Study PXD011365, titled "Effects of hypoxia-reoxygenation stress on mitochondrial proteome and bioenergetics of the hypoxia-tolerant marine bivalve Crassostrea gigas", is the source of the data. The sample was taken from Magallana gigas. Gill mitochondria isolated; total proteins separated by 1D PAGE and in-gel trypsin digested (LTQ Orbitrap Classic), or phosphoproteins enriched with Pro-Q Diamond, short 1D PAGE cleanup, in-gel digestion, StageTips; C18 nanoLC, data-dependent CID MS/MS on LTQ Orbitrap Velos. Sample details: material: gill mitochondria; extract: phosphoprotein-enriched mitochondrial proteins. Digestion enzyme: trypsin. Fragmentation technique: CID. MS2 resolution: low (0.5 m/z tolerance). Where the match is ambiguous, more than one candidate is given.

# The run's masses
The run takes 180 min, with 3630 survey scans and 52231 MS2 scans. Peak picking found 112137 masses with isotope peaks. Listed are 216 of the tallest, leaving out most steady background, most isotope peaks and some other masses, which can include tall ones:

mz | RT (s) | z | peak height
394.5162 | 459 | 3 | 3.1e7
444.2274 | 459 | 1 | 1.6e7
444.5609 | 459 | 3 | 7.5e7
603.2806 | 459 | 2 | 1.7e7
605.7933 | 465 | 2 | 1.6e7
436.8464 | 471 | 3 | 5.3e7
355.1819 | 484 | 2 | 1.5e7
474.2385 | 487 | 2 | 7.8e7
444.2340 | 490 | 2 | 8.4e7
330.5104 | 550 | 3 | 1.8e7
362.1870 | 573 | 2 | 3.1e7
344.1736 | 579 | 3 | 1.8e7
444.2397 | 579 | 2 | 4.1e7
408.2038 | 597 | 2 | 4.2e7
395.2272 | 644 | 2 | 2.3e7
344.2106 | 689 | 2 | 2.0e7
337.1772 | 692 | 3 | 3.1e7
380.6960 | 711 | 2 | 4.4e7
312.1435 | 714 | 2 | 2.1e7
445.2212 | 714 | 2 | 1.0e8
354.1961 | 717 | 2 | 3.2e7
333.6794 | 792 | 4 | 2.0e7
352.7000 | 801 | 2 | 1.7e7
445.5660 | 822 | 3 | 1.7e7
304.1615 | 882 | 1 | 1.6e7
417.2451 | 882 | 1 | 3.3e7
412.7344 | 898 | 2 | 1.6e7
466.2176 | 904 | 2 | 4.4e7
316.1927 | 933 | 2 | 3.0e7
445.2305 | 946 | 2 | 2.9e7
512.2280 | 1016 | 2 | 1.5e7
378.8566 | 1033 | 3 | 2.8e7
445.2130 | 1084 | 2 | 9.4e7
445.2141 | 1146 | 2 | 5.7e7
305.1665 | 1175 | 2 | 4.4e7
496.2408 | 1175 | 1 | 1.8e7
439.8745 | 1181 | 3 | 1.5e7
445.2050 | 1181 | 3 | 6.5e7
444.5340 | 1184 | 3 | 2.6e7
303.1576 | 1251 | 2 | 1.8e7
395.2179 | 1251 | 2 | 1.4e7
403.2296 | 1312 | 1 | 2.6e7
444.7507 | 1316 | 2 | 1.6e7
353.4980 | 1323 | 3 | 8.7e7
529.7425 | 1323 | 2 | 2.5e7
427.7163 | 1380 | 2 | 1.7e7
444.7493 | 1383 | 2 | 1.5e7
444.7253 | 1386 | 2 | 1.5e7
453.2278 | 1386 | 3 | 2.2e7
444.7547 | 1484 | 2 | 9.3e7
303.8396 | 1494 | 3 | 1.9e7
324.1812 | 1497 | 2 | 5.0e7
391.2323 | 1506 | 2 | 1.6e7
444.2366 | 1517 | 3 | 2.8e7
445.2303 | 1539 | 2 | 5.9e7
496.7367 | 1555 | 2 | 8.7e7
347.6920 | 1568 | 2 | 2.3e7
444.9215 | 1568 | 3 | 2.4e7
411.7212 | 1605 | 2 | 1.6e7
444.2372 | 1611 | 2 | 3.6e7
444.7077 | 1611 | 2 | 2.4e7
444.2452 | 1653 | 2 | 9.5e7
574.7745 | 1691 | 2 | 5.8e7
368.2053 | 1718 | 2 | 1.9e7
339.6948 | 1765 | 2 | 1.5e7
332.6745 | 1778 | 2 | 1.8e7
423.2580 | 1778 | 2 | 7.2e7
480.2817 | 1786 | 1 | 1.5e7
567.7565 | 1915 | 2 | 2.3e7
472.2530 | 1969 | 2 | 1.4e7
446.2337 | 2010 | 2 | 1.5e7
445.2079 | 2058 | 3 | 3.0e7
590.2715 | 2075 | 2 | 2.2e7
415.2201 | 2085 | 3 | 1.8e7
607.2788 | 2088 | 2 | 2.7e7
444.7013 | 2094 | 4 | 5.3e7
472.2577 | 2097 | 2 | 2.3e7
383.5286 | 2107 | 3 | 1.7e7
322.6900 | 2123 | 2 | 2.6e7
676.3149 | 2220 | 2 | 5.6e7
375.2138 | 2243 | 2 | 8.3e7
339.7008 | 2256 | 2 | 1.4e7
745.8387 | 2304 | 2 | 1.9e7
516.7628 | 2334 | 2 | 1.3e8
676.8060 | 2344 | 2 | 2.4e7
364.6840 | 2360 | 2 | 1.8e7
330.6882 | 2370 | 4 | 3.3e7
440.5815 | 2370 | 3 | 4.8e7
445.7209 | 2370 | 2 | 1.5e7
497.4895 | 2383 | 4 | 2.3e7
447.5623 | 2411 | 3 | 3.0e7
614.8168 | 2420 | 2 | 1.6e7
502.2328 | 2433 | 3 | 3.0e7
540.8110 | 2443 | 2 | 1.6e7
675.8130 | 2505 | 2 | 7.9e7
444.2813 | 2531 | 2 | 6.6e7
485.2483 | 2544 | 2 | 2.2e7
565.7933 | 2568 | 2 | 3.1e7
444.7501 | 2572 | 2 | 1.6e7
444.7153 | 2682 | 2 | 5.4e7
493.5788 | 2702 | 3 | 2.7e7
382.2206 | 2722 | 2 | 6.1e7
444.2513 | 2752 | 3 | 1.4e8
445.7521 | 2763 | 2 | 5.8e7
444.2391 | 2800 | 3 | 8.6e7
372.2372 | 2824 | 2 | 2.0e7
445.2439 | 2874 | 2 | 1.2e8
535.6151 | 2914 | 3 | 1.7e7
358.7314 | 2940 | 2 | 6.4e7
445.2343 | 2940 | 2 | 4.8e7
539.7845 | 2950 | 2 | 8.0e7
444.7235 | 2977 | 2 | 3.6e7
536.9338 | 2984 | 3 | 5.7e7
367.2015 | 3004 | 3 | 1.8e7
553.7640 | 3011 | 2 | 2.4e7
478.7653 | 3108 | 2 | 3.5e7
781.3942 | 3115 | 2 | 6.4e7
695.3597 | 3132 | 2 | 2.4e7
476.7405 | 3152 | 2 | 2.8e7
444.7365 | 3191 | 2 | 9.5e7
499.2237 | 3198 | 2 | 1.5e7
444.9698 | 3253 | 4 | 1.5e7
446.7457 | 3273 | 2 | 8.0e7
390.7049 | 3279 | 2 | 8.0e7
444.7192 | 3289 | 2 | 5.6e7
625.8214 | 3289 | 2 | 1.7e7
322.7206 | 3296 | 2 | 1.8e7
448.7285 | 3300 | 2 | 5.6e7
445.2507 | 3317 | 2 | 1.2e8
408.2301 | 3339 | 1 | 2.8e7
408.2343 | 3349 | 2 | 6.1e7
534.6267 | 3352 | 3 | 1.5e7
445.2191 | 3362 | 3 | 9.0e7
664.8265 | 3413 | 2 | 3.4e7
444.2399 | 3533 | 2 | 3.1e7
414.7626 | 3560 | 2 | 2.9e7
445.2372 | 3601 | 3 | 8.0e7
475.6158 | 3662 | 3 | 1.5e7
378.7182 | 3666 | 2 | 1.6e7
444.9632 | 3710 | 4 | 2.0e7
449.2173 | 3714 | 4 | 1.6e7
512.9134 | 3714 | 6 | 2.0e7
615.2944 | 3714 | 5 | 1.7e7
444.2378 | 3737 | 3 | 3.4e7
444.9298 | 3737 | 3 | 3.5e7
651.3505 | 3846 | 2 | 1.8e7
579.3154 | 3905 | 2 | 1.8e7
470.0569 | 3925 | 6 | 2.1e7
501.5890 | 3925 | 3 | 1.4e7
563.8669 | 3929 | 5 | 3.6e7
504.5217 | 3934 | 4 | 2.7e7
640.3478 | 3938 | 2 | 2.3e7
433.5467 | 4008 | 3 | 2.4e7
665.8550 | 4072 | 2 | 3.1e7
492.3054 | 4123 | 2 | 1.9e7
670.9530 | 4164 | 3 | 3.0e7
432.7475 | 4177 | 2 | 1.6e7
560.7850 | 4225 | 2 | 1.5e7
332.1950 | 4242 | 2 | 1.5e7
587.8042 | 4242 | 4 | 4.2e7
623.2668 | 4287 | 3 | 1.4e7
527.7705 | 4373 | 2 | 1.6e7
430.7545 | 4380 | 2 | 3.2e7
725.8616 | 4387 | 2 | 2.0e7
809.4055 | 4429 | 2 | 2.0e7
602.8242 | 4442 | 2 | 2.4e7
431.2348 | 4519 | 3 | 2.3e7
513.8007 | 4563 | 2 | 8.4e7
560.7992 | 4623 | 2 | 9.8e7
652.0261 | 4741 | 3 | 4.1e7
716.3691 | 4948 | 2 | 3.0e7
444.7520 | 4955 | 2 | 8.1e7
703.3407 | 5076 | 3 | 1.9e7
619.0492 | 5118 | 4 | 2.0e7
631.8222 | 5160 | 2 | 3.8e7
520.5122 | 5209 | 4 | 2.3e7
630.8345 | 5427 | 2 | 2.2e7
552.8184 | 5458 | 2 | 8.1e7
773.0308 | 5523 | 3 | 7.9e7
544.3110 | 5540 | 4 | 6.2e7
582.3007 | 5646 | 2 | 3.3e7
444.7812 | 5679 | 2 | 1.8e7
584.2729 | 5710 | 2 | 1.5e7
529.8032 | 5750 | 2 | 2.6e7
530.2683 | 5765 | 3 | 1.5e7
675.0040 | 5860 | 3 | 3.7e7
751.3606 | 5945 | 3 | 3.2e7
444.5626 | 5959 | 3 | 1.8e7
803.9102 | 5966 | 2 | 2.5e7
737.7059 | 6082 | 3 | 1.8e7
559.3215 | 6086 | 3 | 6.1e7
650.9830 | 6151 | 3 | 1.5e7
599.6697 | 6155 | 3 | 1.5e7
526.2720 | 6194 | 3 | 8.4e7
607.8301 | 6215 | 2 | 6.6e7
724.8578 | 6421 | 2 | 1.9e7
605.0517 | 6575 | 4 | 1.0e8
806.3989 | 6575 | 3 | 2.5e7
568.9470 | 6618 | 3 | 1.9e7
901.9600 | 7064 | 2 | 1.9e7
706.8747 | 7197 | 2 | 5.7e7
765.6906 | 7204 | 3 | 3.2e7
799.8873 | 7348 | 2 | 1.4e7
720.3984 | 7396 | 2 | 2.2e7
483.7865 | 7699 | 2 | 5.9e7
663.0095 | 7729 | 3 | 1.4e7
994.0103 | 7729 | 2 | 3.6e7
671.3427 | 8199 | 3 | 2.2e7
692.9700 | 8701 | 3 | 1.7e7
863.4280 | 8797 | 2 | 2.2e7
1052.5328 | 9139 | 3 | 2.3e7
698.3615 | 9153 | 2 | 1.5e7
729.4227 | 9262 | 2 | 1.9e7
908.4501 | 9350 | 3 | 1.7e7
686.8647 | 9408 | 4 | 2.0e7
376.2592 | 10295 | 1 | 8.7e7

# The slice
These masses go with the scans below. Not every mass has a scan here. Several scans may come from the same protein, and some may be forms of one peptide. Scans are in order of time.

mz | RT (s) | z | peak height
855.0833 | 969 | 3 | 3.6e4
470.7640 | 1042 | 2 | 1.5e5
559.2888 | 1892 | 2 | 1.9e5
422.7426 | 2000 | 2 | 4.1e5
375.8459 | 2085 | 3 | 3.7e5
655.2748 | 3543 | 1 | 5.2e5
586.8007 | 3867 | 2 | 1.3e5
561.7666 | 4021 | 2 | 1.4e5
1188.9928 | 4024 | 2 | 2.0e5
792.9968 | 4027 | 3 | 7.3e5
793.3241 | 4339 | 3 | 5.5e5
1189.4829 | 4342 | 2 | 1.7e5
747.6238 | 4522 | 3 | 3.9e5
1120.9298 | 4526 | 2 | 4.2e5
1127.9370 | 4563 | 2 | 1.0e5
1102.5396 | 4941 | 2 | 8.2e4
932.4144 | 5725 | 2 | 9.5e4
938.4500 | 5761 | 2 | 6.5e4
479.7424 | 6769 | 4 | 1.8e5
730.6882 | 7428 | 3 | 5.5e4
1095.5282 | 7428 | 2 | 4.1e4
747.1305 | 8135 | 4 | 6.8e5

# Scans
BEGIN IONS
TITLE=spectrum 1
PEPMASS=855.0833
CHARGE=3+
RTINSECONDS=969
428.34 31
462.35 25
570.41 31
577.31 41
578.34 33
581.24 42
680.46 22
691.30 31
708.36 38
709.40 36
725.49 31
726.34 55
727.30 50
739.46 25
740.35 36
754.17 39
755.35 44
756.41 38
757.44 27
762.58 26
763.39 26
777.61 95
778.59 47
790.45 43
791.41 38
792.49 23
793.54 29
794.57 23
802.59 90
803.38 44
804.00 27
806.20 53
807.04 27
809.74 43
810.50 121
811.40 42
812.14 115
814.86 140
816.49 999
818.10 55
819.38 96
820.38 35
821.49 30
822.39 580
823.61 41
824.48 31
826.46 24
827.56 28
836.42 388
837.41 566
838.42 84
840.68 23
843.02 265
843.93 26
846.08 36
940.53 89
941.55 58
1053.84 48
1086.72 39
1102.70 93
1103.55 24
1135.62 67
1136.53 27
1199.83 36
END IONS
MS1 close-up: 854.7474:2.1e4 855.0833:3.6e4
First choice: no peptide assigned

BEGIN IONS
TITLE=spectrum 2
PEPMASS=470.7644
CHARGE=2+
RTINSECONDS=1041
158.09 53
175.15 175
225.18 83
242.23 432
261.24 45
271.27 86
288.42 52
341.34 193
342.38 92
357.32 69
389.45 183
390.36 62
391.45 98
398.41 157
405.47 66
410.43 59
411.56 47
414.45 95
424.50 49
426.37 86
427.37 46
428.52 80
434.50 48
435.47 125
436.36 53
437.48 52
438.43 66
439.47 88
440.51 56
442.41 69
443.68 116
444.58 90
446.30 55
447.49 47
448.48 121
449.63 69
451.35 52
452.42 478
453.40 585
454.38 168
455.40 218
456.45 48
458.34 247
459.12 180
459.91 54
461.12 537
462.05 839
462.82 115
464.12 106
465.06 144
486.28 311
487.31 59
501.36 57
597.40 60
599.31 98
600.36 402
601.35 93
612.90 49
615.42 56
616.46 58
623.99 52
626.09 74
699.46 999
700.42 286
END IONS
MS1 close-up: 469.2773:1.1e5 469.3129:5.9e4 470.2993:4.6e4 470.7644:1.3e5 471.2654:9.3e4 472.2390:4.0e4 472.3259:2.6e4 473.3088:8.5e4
First choice: LQVNPQNK
Probability: 0.99
Source protein: Dolichyl-diphosphooligosaccharide--protein glycosyltransferase subunit DAD1 (A0A8W8K2R5, Magallana gigas)
Explained peaks: 225.18 [b2-NH3], 242.23 [b2], 261.24 [y2], 341.34 [b3], 389.45 [y3], 390.36 [y3 13C], 414.45 [y7 2+], 438.43 [b4-NH3], 455.40 [b4], 456.45 [b4 13C], 462.05 [prec-H2O 2+], 486.28 [y4], 487.31 [y4 13C], 600.36 [y5], 601.35 [y5 13C], 699.46 [y6], 700.42 [y6 13C]

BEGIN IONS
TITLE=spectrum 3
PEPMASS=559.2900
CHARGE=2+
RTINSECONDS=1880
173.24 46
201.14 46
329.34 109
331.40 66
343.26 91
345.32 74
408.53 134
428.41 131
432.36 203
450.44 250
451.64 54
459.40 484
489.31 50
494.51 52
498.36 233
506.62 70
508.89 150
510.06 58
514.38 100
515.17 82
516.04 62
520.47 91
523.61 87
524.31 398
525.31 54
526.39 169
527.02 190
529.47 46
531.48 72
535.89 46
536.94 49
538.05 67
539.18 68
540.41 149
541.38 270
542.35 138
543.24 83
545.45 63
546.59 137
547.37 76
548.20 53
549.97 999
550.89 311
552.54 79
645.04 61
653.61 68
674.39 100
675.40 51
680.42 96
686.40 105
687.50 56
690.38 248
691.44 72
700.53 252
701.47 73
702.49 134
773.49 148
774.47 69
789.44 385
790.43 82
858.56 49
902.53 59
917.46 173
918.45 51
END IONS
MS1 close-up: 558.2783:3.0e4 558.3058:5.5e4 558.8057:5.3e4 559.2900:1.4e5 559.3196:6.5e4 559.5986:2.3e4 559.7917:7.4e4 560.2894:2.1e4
First choice: SLQVEESPTK
Probability: 0.98
Source protein: a variant or close relative of Vacuolar protein sorting-associated protein 13A (A0A8W8NVU0, Magallana gigas)
Explained peaks: 173.24 [a2], 201.14 [b2], 329.34 [b3], 345.32 [y3], 428.41 [b4], 432.36 [y4], 450.44 [y8-H2O 2+], 459.40 [y8 2+], 540.41 [b5-NH3], 549.97 [prec-H2O 2+], 686.40 [b6], 687.50 [b6 13C], 690.38 [y6], 691.44 [y6 13C], 773.49 [b7], 774.47 [b7 13C], 789.44 [y7], 790.43 [y7 13C], 917.46 [y8], 918.45 [y8 13C]

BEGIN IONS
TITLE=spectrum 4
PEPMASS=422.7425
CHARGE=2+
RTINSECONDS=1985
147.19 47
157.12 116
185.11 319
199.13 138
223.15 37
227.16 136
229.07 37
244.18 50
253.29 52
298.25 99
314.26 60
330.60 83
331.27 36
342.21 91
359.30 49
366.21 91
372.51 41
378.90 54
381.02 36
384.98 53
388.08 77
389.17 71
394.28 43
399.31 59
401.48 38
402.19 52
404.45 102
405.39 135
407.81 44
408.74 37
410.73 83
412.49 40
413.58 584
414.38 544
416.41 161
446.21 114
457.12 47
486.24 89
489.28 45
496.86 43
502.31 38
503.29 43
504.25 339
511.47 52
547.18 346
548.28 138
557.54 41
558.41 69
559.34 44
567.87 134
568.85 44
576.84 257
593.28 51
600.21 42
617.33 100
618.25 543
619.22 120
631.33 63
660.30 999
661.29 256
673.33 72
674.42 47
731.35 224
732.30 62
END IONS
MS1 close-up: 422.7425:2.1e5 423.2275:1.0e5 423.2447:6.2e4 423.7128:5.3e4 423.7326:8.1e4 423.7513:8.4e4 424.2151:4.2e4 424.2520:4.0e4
First choice: IAITSPDK
Probability: 0.99
Source protein: Uncharacterized protein (A0A8W8JRV6, Magallana gigas)
Explained peaks: 147.19 [y1], 157.12 [a2], 185.11 [b2], 244.18 [y2-H2O], 298.25 [b3], 330.60 [y6 2+], 342.21 [y3-NH3], 366.21 [y7 2+], 399.31 [b4], 413.58 [prec-H2O 2+], 446.21 [y4], 486.24 [b5], 547.18 [y5], 548.28 [y5 13C], 660.30 [y6], 661.29 [y6 13C], 731.35 [y7], 732.30 [y7 13C]

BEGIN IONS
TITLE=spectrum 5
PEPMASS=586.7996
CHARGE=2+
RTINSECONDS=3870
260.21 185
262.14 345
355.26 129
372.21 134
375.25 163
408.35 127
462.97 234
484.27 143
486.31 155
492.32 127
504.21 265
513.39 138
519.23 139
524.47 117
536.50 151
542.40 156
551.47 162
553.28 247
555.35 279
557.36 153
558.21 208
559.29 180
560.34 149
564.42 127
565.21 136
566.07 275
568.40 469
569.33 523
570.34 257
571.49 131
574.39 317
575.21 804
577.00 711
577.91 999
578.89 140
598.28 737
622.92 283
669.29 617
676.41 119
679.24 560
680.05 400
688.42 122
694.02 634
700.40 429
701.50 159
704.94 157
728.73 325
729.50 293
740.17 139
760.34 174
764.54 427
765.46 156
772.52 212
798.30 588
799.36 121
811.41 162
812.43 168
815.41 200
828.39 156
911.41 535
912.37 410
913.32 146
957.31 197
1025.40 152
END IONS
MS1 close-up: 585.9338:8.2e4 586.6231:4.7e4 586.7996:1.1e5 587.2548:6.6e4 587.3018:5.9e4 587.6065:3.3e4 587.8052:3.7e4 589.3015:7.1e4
First choice: FNLEAPEQPK
Probability: 0.99
Source protein: ADP-dependent glucokinase (CGI_10017618, K1Q2T0, Magallana gigas)
Explained peaks: 262.14 [b2], 372.21 [y3], 375.25 [b3], 504.21 [b4], 513.39 [y9 2+], 558.21 [b5-NH3], 575.21 [b5], 577.91 [prec-H2O 2+], 598.28 [y5], 669.29 [y6], 798.30 [y7], 799.36 [y7 13C], 911.41 [y8], 1025.40 [y9]

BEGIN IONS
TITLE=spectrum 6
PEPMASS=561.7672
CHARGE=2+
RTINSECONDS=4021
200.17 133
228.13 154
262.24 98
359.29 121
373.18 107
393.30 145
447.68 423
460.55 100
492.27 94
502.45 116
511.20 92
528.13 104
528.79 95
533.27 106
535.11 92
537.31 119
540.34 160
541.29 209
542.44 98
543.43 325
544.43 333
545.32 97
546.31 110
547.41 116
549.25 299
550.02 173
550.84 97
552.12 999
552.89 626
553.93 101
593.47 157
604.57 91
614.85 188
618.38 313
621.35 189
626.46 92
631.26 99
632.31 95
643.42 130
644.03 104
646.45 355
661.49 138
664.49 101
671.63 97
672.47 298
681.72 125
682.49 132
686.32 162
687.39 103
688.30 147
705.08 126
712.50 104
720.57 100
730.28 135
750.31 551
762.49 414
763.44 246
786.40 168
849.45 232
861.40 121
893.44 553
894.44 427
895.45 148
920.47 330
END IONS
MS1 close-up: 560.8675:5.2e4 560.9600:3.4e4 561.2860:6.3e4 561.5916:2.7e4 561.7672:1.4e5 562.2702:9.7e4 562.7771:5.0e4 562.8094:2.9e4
First choice: AMAVEEVMSR
Probability: 0.99
Source protein: Vacuolar protein sorting-associated protein 13A (A0A8W8NVU0, Magallana gigas)
Explained peaks: 262.24 [y2], 373.18 [b4], 393.30 [y3], 492.27 [y4], 502.45 [b5], 621.35 [y5], 631.26 [b6], 730.28 [b7], 750.31 [y6], 849.45 [y7], 861.40 [b8], 920.47 [y8]

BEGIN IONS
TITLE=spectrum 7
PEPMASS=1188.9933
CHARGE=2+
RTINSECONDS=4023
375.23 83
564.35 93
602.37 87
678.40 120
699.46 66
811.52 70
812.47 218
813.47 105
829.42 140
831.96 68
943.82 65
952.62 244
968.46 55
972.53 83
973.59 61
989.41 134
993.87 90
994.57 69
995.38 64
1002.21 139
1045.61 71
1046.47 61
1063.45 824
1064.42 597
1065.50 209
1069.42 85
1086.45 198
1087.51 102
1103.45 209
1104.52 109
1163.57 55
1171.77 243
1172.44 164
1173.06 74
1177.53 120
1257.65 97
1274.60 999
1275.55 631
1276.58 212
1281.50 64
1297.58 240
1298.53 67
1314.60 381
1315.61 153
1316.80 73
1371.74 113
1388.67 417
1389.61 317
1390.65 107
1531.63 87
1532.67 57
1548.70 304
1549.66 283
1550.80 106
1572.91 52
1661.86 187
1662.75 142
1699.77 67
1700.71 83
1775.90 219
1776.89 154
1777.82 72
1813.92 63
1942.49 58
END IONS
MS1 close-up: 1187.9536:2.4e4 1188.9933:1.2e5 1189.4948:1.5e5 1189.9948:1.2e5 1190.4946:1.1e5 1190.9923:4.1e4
First choice: C[+57.0215]DVVQNLC[+57.0215]NPNPC[+57.0215]QNGAEC[+57.0215]K
Probability: 0.99
Source protein: Neurogenic locus notch-like protein 1 (CGI_10020352, K1QMW2, Magallana gigas)
Explained peaks: 375.23 [b3], 564.35 [y5], 602.37 [b5], 678.40 [y6], 699.46 [b6-NH3], 811.52 [b7-H2O], 812.47 [b7-NH3], 813.47 [b7-NH3 13C], 829.42 [b7], 952.62 [y16 2+], 972.53 [b8-NH3], 973.59 [b8-NH3 13C], 989.41 [b8], 1002.21 [y17 2+], 1045.61 [y9-H2O], 1063.45 [y9], 1064.42 [y9 13C], 1086.45 [b9-NH3], 1087.51 [b9-NH3 13C], 1103.45 [b9], 1104.52 [b9 13C], 1177.53 [y10], 1257.65 [y11-NH3], 1274.60 [y11], 1275.55 [y11 13C], 1297.58 [b11-NH3], 1298.53 [b11-NH3 13C], 1314.60 [b11], 1315.61 [b11 13C], 1388.67 [y12], 1389.61 [y12 13C], 1531.63 [y13-NH3], 1532.67 [y13-NH3 13C], 1548.70 [y13], 1549.66 [y13 13C], 1661.86 [y14], 1662.75 [y14 13C], 1699.77 [b14], 1700.71 [b14 13C], 1775.90 [y15], 1776.89 [y15 13C], 1813.92 [b15]

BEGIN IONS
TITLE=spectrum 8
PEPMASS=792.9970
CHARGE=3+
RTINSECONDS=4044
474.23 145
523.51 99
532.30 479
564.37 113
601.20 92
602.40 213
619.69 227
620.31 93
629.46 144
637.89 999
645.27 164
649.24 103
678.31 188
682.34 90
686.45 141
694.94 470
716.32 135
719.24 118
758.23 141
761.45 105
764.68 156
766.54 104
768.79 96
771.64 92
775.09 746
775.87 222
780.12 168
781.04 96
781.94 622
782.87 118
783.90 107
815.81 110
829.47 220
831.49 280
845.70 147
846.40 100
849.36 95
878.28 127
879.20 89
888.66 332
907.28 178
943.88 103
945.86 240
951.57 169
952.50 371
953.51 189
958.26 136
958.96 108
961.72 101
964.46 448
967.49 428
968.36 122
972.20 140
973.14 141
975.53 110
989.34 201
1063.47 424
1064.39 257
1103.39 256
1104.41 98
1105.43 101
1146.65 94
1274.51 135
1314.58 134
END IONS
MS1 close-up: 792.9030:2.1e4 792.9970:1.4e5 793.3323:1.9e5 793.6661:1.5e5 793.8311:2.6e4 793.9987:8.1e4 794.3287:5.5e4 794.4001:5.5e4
The same neutral mass as scan 7, in a different charge state and at about the same time. Recurring here: scan 7's b8, b9, b11, y5, y6, y9, y11 and y16 2+.
First choice: C[+57.0215]DVVQNLC[+57.0215]NPNPC[+57.0215]QNGAEC[+57.0215]K
Probability: 0.90
Source protein: Neurogenic locus notch-like protein 1 (CGI_10020352, K1QMW2, Magallana gigas)
Explained peaks: 474.23 [b4], 532.30 [y9 2+], 564.37 [y5], 602.40 [b5], 637.89 [y11 2+], 678.31 [y6], 694.94 [y12 2+], 716.32 [b6], 775.09 [y13 2+], 829.47 [b7], 831.49 [y14 2+], 888.66 [y15 2+], 952.50 [y16 2+], 989.34 [b8], 1063.47 [y9], 1064.39 [y9 13C], 1103.39 [b9], 1104.41 [b9 13C], 1274.51 [y11], 1314.58 [b11]

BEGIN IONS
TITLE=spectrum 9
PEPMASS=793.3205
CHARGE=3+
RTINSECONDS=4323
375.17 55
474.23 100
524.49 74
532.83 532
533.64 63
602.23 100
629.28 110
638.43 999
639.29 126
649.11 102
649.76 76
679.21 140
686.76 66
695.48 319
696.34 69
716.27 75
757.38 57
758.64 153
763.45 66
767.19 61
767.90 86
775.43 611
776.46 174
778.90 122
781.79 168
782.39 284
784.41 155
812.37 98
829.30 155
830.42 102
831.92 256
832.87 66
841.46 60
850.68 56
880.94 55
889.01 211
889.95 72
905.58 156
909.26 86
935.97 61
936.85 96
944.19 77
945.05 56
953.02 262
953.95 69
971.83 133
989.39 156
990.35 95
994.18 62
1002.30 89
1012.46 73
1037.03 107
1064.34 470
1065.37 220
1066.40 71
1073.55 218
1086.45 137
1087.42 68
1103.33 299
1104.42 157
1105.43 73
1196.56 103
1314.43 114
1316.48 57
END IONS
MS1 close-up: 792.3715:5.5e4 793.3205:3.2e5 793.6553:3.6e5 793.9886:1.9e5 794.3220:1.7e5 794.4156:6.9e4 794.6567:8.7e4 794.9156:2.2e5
Against scan 7, the neutral mass is about 0.97 Da heavier. Shared peaks include scan 7's b3, b5, b7, b8, b9, b11, y16 2+ and y17 2+.
First choice: C[+57.0215]DVVQNLC[+57.0215]NPNPC[+57.0215]QN[+0.9840]GAEC[+57.0215]K
Probability: 0.85
Other possibilities: another sequence or form (prob. 0.15)
Source protein: Neurogenic locus notch-like protein 1 (CGI_10020352, K1QMW2, Magallana gigas)
Explained peaks: 375.17 [b3], 474.23 [b4], 532.83 [y9 2+], 602.23 [b5], 629.28 [y11-H2O 2+], 638.43 [y11 2+], 679.21 [y6], 695.48 [y12 2+], 716.27 [b6], 775.43 [y13 2+], 812.37 [b7-NH3], 829.30 [b7], 830.42 [b7 13C], 831.92 [y14 2+], 841.46 [b14-H2O 2+], 889.01 [y15 2+], 936.85 [b16 2+], 953.02 [y16 2+], 971.83 [b17 2+], 989.39 [b8], 990.35 [b8 13C], 1002.30 [y17 2+], 1064.34 [y9], 1065.37 [y9 13C], 1086.45 [b9-NH3], 1087.42 [b9-NH3 13C], 1103.33 [b9], 1104.42 [b9 13C], 1314.43 [b11]

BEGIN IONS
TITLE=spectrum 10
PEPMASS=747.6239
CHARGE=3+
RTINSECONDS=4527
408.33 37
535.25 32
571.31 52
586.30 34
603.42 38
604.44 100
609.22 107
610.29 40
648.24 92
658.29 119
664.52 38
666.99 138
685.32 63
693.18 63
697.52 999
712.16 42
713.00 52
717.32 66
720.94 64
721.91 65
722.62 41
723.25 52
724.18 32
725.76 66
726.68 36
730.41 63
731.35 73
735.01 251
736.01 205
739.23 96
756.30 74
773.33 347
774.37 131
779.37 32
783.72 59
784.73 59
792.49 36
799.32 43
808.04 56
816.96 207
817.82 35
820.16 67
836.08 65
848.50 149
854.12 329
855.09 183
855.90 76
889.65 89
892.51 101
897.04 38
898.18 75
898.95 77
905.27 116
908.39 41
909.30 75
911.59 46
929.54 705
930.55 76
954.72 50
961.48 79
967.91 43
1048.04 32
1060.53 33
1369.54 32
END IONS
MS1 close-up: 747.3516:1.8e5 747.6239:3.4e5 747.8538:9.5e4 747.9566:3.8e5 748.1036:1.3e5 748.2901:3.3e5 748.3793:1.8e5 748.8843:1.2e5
First choice: DGC[+57.0215]LYNGEC[+57.0215]QDGVDSYTC[+57.0215]K
Probability: 0.99
Source protein: Neurogenic locus notch-like protein 1 (CGI_10020352, K1QMW2, Magallana gigas)
Explained peaks: 408.33 [y3], 535.25 [b9 2+], 571.31 [y4], 609.22 [b5], 610.29 [b5 13C], 658.29 [y5], 666.99 [y11 2+], 685.32 [b12 2+], 723.25 [b6], 731.35 [y12 2+], 735.01 [b13 2+], 756.30 [y6-NH3], 773.33 [y6], 774.37 [y6 13C], 792.49 [b14 2+], 816.96 [y14 2+], 889.65 [y15-H2O 2+ or y15-NH3 2+], 908.39 [b16-H2O 2+], 909.30 [b8], 929.54 [y8], 930.55 [y8 13C], 967.91 [b17 2+], 1048.04 [b18 2+], 1369.54 [b12]

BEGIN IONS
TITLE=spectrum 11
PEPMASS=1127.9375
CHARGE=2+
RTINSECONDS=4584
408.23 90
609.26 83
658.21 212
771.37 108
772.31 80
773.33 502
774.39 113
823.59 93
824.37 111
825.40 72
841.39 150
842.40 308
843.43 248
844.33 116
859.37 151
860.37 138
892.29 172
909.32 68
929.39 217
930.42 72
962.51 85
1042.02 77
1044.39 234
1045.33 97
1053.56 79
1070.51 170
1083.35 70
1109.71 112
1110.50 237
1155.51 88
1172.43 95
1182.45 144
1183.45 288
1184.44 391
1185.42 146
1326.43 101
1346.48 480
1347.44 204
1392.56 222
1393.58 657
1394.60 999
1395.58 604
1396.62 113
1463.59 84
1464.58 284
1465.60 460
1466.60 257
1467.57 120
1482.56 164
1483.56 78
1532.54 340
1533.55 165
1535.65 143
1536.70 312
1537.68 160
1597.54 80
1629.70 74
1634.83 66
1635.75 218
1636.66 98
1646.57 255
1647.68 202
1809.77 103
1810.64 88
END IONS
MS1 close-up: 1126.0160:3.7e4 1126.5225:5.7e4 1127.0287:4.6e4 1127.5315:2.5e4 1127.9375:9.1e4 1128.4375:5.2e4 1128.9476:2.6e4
Relative to scan 10, this peptide measures about 14.01 Da heavier. The peaks in common include scan 10's b5, b8, y3, y5, y6 and y8.
First choice: DGC[+57.0215]LYNGEC[+71.0371]QDGVDSYTC[+57.0215]K
Probability: 0.90
Source protein: Neurogenic locus notch-like protein 1 (CGI_10020352, K1QMW2, Magallana gigas)
Explained peaks: 408.23 [y3], 609.26 [b5], 658.21 [y5], 773.33 [y6], 774.39 [y6 13C], 892.29 [b8-NH3], 909.32 [b8], 929.39 [y8], 930.42 [y8 13C], 1042.02 [y17 2+], 1044.39 [y9], 1045.33 [y9 13C], 1070.51 [y18 2+], 1083.35 [b9], 1155.51 [y10-NH3], 1172.43 [y10], 1183.45 [a10], 1326.43 [b11], 1346.48 [y11], 1347.44 [y11 13C], 1464.58 [b13-H2O], 1482.56 [b13], 1483.56 [b13 13C], 1532.54 [y13], 1533.55 [y13 13C], 1597.54 [b14], 1629.70 [y14-NH3], 1646.57 [y14], 1647.68 [y14 13C], 1809.77 [y15], 1810.64 [y15 13C]

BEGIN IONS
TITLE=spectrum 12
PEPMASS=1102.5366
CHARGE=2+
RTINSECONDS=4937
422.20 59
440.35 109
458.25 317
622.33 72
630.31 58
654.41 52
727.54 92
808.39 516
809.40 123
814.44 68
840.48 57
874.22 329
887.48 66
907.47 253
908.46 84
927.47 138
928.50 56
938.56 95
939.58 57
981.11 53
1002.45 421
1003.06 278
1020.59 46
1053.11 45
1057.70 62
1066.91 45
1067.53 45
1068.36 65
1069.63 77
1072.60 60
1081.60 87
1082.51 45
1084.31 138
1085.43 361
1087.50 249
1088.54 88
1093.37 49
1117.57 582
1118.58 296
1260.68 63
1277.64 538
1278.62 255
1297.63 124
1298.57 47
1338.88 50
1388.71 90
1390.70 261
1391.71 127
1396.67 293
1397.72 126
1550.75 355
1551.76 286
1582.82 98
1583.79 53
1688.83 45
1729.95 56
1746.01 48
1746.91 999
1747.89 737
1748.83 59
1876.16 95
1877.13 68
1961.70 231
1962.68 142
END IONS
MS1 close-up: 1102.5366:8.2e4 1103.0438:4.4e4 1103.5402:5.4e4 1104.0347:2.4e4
First choice: not identified

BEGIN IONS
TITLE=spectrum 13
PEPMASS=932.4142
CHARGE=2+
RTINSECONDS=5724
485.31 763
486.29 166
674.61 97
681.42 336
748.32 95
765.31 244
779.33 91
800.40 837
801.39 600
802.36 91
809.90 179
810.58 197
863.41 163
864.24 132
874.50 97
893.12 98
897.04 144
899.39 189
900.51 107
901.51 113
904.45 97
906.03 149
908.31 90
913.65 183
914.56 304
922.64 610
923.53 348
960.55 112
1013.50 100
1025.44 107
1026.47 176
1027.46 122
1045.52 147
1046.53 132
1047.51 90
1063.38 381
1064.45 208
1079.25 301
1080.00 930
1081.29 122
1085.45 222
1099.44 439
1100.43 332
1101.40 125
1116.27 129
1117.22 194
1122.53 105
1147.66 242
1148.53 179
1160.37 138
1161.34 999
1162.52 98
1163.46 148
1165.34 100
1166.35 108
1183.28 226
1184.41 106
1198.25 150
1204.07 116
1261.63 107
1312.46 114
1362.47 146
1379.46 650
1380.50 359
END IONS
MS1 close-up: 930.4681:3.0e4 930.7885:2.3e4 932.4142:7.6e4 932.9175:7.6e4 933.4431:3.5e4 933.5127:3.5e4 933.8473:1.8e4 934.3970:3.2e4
First choice: no confident match

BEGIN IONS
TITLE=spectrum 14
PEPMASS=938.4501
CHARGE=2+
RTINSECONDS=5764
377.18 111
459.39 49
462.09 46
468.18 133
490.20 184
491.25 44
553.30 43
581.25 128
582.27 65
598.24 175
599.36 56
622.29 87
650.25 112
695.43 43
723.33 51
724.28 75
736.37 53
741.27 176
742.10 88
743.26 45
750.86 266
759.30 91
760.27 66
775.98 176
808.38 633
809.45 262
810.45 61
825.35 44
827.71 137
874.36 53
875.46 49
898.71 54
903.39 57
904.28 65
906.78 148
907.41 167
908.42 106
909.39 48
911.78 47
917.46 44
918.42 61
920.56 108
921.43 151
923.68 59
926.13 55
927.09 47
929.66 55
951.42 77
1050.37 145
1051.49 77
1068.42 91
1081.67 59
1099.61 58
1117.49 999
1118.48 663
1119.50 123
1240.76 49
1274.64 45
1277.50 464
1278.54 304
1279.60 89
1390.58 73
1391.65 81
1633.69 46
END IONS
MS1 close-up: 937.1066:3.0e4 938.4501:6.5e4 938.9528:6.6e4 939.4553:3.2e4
First choice: unidentified

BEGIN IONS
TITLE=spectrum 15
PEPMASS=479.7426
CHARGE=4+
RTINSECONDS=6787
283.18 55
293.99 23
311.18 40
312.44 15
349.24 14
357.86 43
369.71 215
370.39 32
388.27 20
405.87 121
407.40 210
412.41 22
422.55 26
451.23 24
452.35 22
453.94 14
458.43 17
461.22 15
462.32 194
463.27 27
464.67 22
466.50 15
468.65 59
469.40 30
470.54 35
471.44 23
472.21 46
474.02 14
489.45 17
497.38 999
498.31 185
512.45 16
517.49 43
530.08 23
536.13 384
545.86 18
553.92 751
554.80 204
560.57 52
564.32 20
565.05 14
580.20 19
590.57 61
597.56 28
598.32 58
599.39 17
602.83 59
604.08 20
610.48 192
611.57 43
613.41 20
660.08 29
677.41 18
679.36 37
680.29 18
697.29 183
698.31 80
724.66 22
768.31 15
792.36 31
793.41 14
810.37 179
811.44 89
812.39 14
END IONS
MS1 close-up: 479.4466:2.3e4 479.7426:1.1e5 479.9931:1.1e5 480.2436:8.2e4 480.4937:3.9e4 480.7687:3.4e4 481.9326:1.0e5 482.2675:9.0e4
First choice: FYASEVILGLEHMHNR
Probability: 0.99
Source protein: Uncharacterized protein (A0A8W8JRV6, Magallana gigas)
Explained peaks: 283.18 [a2], 311.18 [b2], 369.71 [y9 3+], 405.87 [b7 2+], 407.40 [y10 3+], 451.23 [b4-H2O], 462.32 [b8 2+], 497.38 [y8 2+], 536.13 [y14 3+], 553.92 [y9 2+], 598.32 [b5], 599.39 [b5 13C], 610.48 [y10 2+], 660.08 [y11 2+], 679.36 [b6-H2O], 680.29 [b6-H2O 13C], 697.29 [b6], 698.31 [b6 13C], 792.36 [b7-H2O], 793.41 [b7-H2O 13C], 810.37 [b7], 811.44 [b7 13C]

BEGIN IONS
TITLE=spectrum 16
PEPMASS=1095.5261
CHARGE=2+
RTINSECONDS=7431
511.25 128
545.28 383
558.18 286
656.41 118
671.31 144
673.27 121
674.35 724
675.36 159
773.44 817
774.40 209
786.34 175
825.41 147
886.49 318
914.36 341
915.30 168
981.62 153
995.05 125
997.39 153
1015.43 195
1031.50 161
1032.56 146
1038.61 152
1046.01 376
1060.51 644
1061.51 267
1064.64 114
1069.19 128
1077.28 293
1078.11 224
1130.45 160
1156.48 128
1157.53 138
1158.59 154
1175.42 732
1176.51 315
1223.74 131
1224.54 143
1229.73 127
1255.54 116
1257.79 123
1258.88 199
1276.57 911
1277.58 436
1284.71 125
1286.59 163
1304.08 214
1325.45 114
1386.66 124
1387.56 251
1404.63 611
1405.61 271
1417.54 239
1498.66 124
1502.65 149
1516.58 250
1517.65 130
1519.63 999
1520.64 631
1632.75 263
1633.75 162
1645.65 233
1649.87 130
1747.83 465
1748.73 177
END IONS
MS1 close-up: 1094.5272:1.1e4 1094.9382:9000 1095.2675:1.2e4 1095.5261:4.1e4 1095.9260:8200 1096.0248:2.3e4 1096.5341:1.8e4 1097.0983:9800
First choice: IDDVDLDQTDC[+71.0371]IVEGEVLK
Probability: 0.90
Source protein: Uncharacterized protein (A0A8W8JRV6, Magallana gigas)
Explained peaks: 545.28 [y5], 558.18 [b5], 671.31 [b6], 674.35 [y6], 675.36 [y6 13C], 773.44 [y7], 774.40 [y7 13C], 786.34 [b7], 886.49 [y8], 914.36 [b8], 915.30 [b8 13C], 981.62 [y17 2+], 997.39 [b9-H2O], 1015.43 [b9], 1060.51 [y9], 1061.51 [y9 13C], 1130.45 [b10], 1157.53 [y10-H2O], 1175.42 [y10], 1176.51 [y10 13C], 1276.57 [y11], 1277.58 [y11 13C], 1386.66 [y12-H2O], 1404.63 [y12], 1405.61 [y12 13C], 1417.54 [b12], 1498.66 [b13-H2O], 1502.65 [y13-NH3], 1516.58 [b13], 1517.65 [b13 13C], 1519.63 [y13], 1520.64 [y13 13C], 1632.75 [y14], 1633.75 [y14 13C], 1645.65 [b14], 1747.83 [y15], 1748.73 [y15 13C]

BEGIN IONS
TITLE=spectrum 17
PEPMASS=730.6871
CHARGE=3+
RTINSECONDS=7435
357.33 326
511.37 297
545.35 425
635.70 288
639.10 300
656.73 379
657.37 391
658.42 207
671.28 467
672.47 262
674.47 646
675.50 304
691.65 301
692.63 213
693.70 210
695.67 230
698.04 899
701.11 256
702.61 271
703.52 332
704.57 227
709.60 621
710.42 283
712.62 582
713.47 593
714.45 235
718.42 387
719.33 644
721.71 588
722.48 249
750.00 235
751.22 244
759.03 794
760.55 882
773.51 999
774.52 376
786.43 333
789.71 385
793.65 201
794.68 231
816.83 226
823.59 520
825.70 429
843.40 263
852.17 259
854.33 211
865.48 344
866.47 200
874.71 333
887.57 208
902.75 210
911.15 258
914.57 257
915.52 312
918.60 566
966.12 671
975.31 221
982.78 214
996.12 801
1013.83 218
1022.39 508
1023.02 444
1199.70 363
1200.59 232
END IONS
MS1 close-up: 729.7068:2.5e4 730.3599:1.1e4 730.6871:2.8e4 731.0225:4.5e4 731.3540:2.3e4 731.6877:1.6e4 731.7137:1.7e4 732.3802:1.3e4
First choice: IDDVDLDQTDC[+71.0371]IVEGEVLK
Probability: 0.35
Other possibilities: another sequence or form (prob. 0.65)
Source protein: Uncharacterized protein (A0A8W8JRV6, Magallana gigas), if the peptide is right
Explained peaks: 545.35 [y5], 639.10 [y11 2+], 671.28 [b6], 672.47 [b6 13C], 674.47 [y6], 675.50 [y6 13C], 709.60 [b12 2+], 750.00 [b13-H2O 2+], 759.03 [b13 2+], 760.55 [y13 2+], 773.51 [y7], 774.52 [y7 13C], 786.43 [b7], 816.83 [y14 2+], 823.59 [b14 2+], 852.17 [b15 2+], 874.71 [y15 2+], 914.57 [b8], 966.12 [b17 2+], 1022.39 [b18 2+]

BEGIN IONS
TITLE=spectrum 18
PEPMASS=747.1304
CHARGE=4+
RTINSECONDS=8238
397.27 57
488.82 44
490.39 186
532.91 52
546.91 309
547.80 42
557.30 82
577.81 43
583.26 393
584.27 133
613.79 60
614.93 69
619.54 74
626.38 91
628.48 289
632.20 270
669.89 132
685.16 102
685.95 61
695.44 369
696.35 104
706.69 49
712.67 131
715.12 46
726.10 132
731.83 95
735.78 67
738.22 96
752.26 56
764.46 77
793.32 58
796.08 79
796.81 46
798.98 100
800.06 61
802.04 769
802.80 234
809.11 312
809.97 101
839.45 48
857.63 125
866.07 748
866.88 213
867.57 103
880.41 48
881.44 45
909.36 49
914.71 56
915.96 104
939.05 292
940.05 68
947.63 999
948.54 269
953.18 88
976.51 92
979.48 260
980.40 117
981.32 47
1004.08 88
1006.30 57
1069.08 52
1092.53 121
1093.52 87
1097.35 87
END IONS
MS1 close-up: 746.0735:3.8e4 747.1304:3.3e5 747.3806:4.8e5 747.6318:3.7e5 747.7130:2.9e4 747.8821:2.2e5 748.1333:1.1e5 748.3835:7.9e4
First choice: none found

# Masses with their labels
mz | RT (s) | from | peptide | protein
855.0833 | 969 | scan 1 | unknown | -
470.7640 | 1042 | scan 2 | LQVNPQNK | Dolichyl-diphosphooligosaccharide--protein glycosyltransferase subunit DAD1 (A0A8W8K2R5)
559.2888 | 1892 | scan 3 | SLQVEESPTK | a variant or close relative of Vacuolar protein sorting-associated protein 13A (A0A8W8NVU0)
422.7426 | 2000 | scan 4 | IAITSPDK | Uncharacterized protein (A0A8W8JRV6)
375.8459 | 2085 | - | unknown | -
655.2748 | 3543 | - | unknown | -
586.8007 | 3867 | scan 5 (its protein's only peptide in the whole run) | FNLEAPEQPK | ADP-dependent glucokinase (K1Q2T0) (rests on one peptide)
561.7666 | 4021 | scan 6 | AMAVEEVMSR | Vacuolar protein sorting-associated protein 13A (A0A8W8NVU0)
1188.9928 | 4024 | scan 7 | C[+57.0215]DVVQNLC[+57.0215]NPNPC[+57.0215]QNGAEC[+57.0215]K | Neurogenic locus notch-like protein 1 (K1QMW2)
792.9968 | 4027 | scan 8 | C[+57.0215]DVVQNLC[+57.0215]NPNPC[+57.0215]QNGAEC[+57.0215]K | Neurogenic locus notch-like protein 1 (K1QMW2)
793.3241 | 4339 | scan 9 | C[+57.0215]DVVQNLC[+57.0215]NPNPC[+57.0215]QN[+0.9840]GAEC[+57.0215]K | Neurogenic locus notch-like protein 1 (K1QMW2)
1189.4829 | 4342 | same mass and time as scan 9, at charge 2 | C[+57.0215]DVVQNLC[+57.0215]NPNPC[+57.0215]QN[+0.9840]GAEC[+57.0215]K | Neurogenic locus notch-like protein 1 (K1QMW2)
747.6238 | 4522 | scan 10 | DGC[+57.0215]LYNGEC[+57.0215]QDGVDSYTC[+57.0215]K | Neurogenic locus notch-like protein 1 (K1QMW2)
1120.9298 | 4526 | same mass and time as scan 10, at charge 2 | DGC[+57.0215]LYNGEC[+57.0215]QDGVDSYTC[+57.0215]K | Neurogenic locus notch-like protein 1 (K1QMW2)
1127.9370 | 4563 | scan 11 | DGC[+57.0215]LYNGEC[+71.0371]QDGVDSYTC[+57.0215]K | Neurogenic locus notch-like protein 1 (K1QMW2)
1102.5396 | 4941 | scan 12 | unknown | -
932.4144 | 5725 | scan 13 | unknown | -
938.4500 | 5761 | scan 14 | unknown | -
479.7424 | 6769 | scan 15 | FYASEVILGLEHMHNR | Uncharacterized protein (A0A8W8JRV6)
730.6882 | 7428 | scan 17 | IDDVDLDQTDC[+71.0371]IVEGEVLK (only a guess) | Uncharacterized protein (A0A8W8JRV6), if the peptide is right
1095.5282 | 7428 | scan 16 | IDDVDLDQTDC[+71.0371]IVEGEVLK | Uncharacterized protein (A0A8W8JRV6)
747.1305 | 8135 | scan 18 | unknown | -

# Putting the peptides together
- Scans 3 and 6: 2 peptides of Vacuolar protein sorting-associated protein 13A (A0A8W8NVU0, Magallana gigas) or of its close relatives.
- Scans 4, 15 and 16: 3 peptides of Uncharacterized protein (A0A8W8JRV6, Magallana gigas). These scans cover residues 305-320, 555-573 and 645-652 of its 1062 residues. Scan 17 may belong here too.
- Scans 7, 8, 9, 10 and 11: 2 peptides of Neurogenic locus notch-like protein 1 (CGI_10020352, K1QMW2, Magallana gigas). These scans cover residues 25-44 and 76-94 of its 354 residues.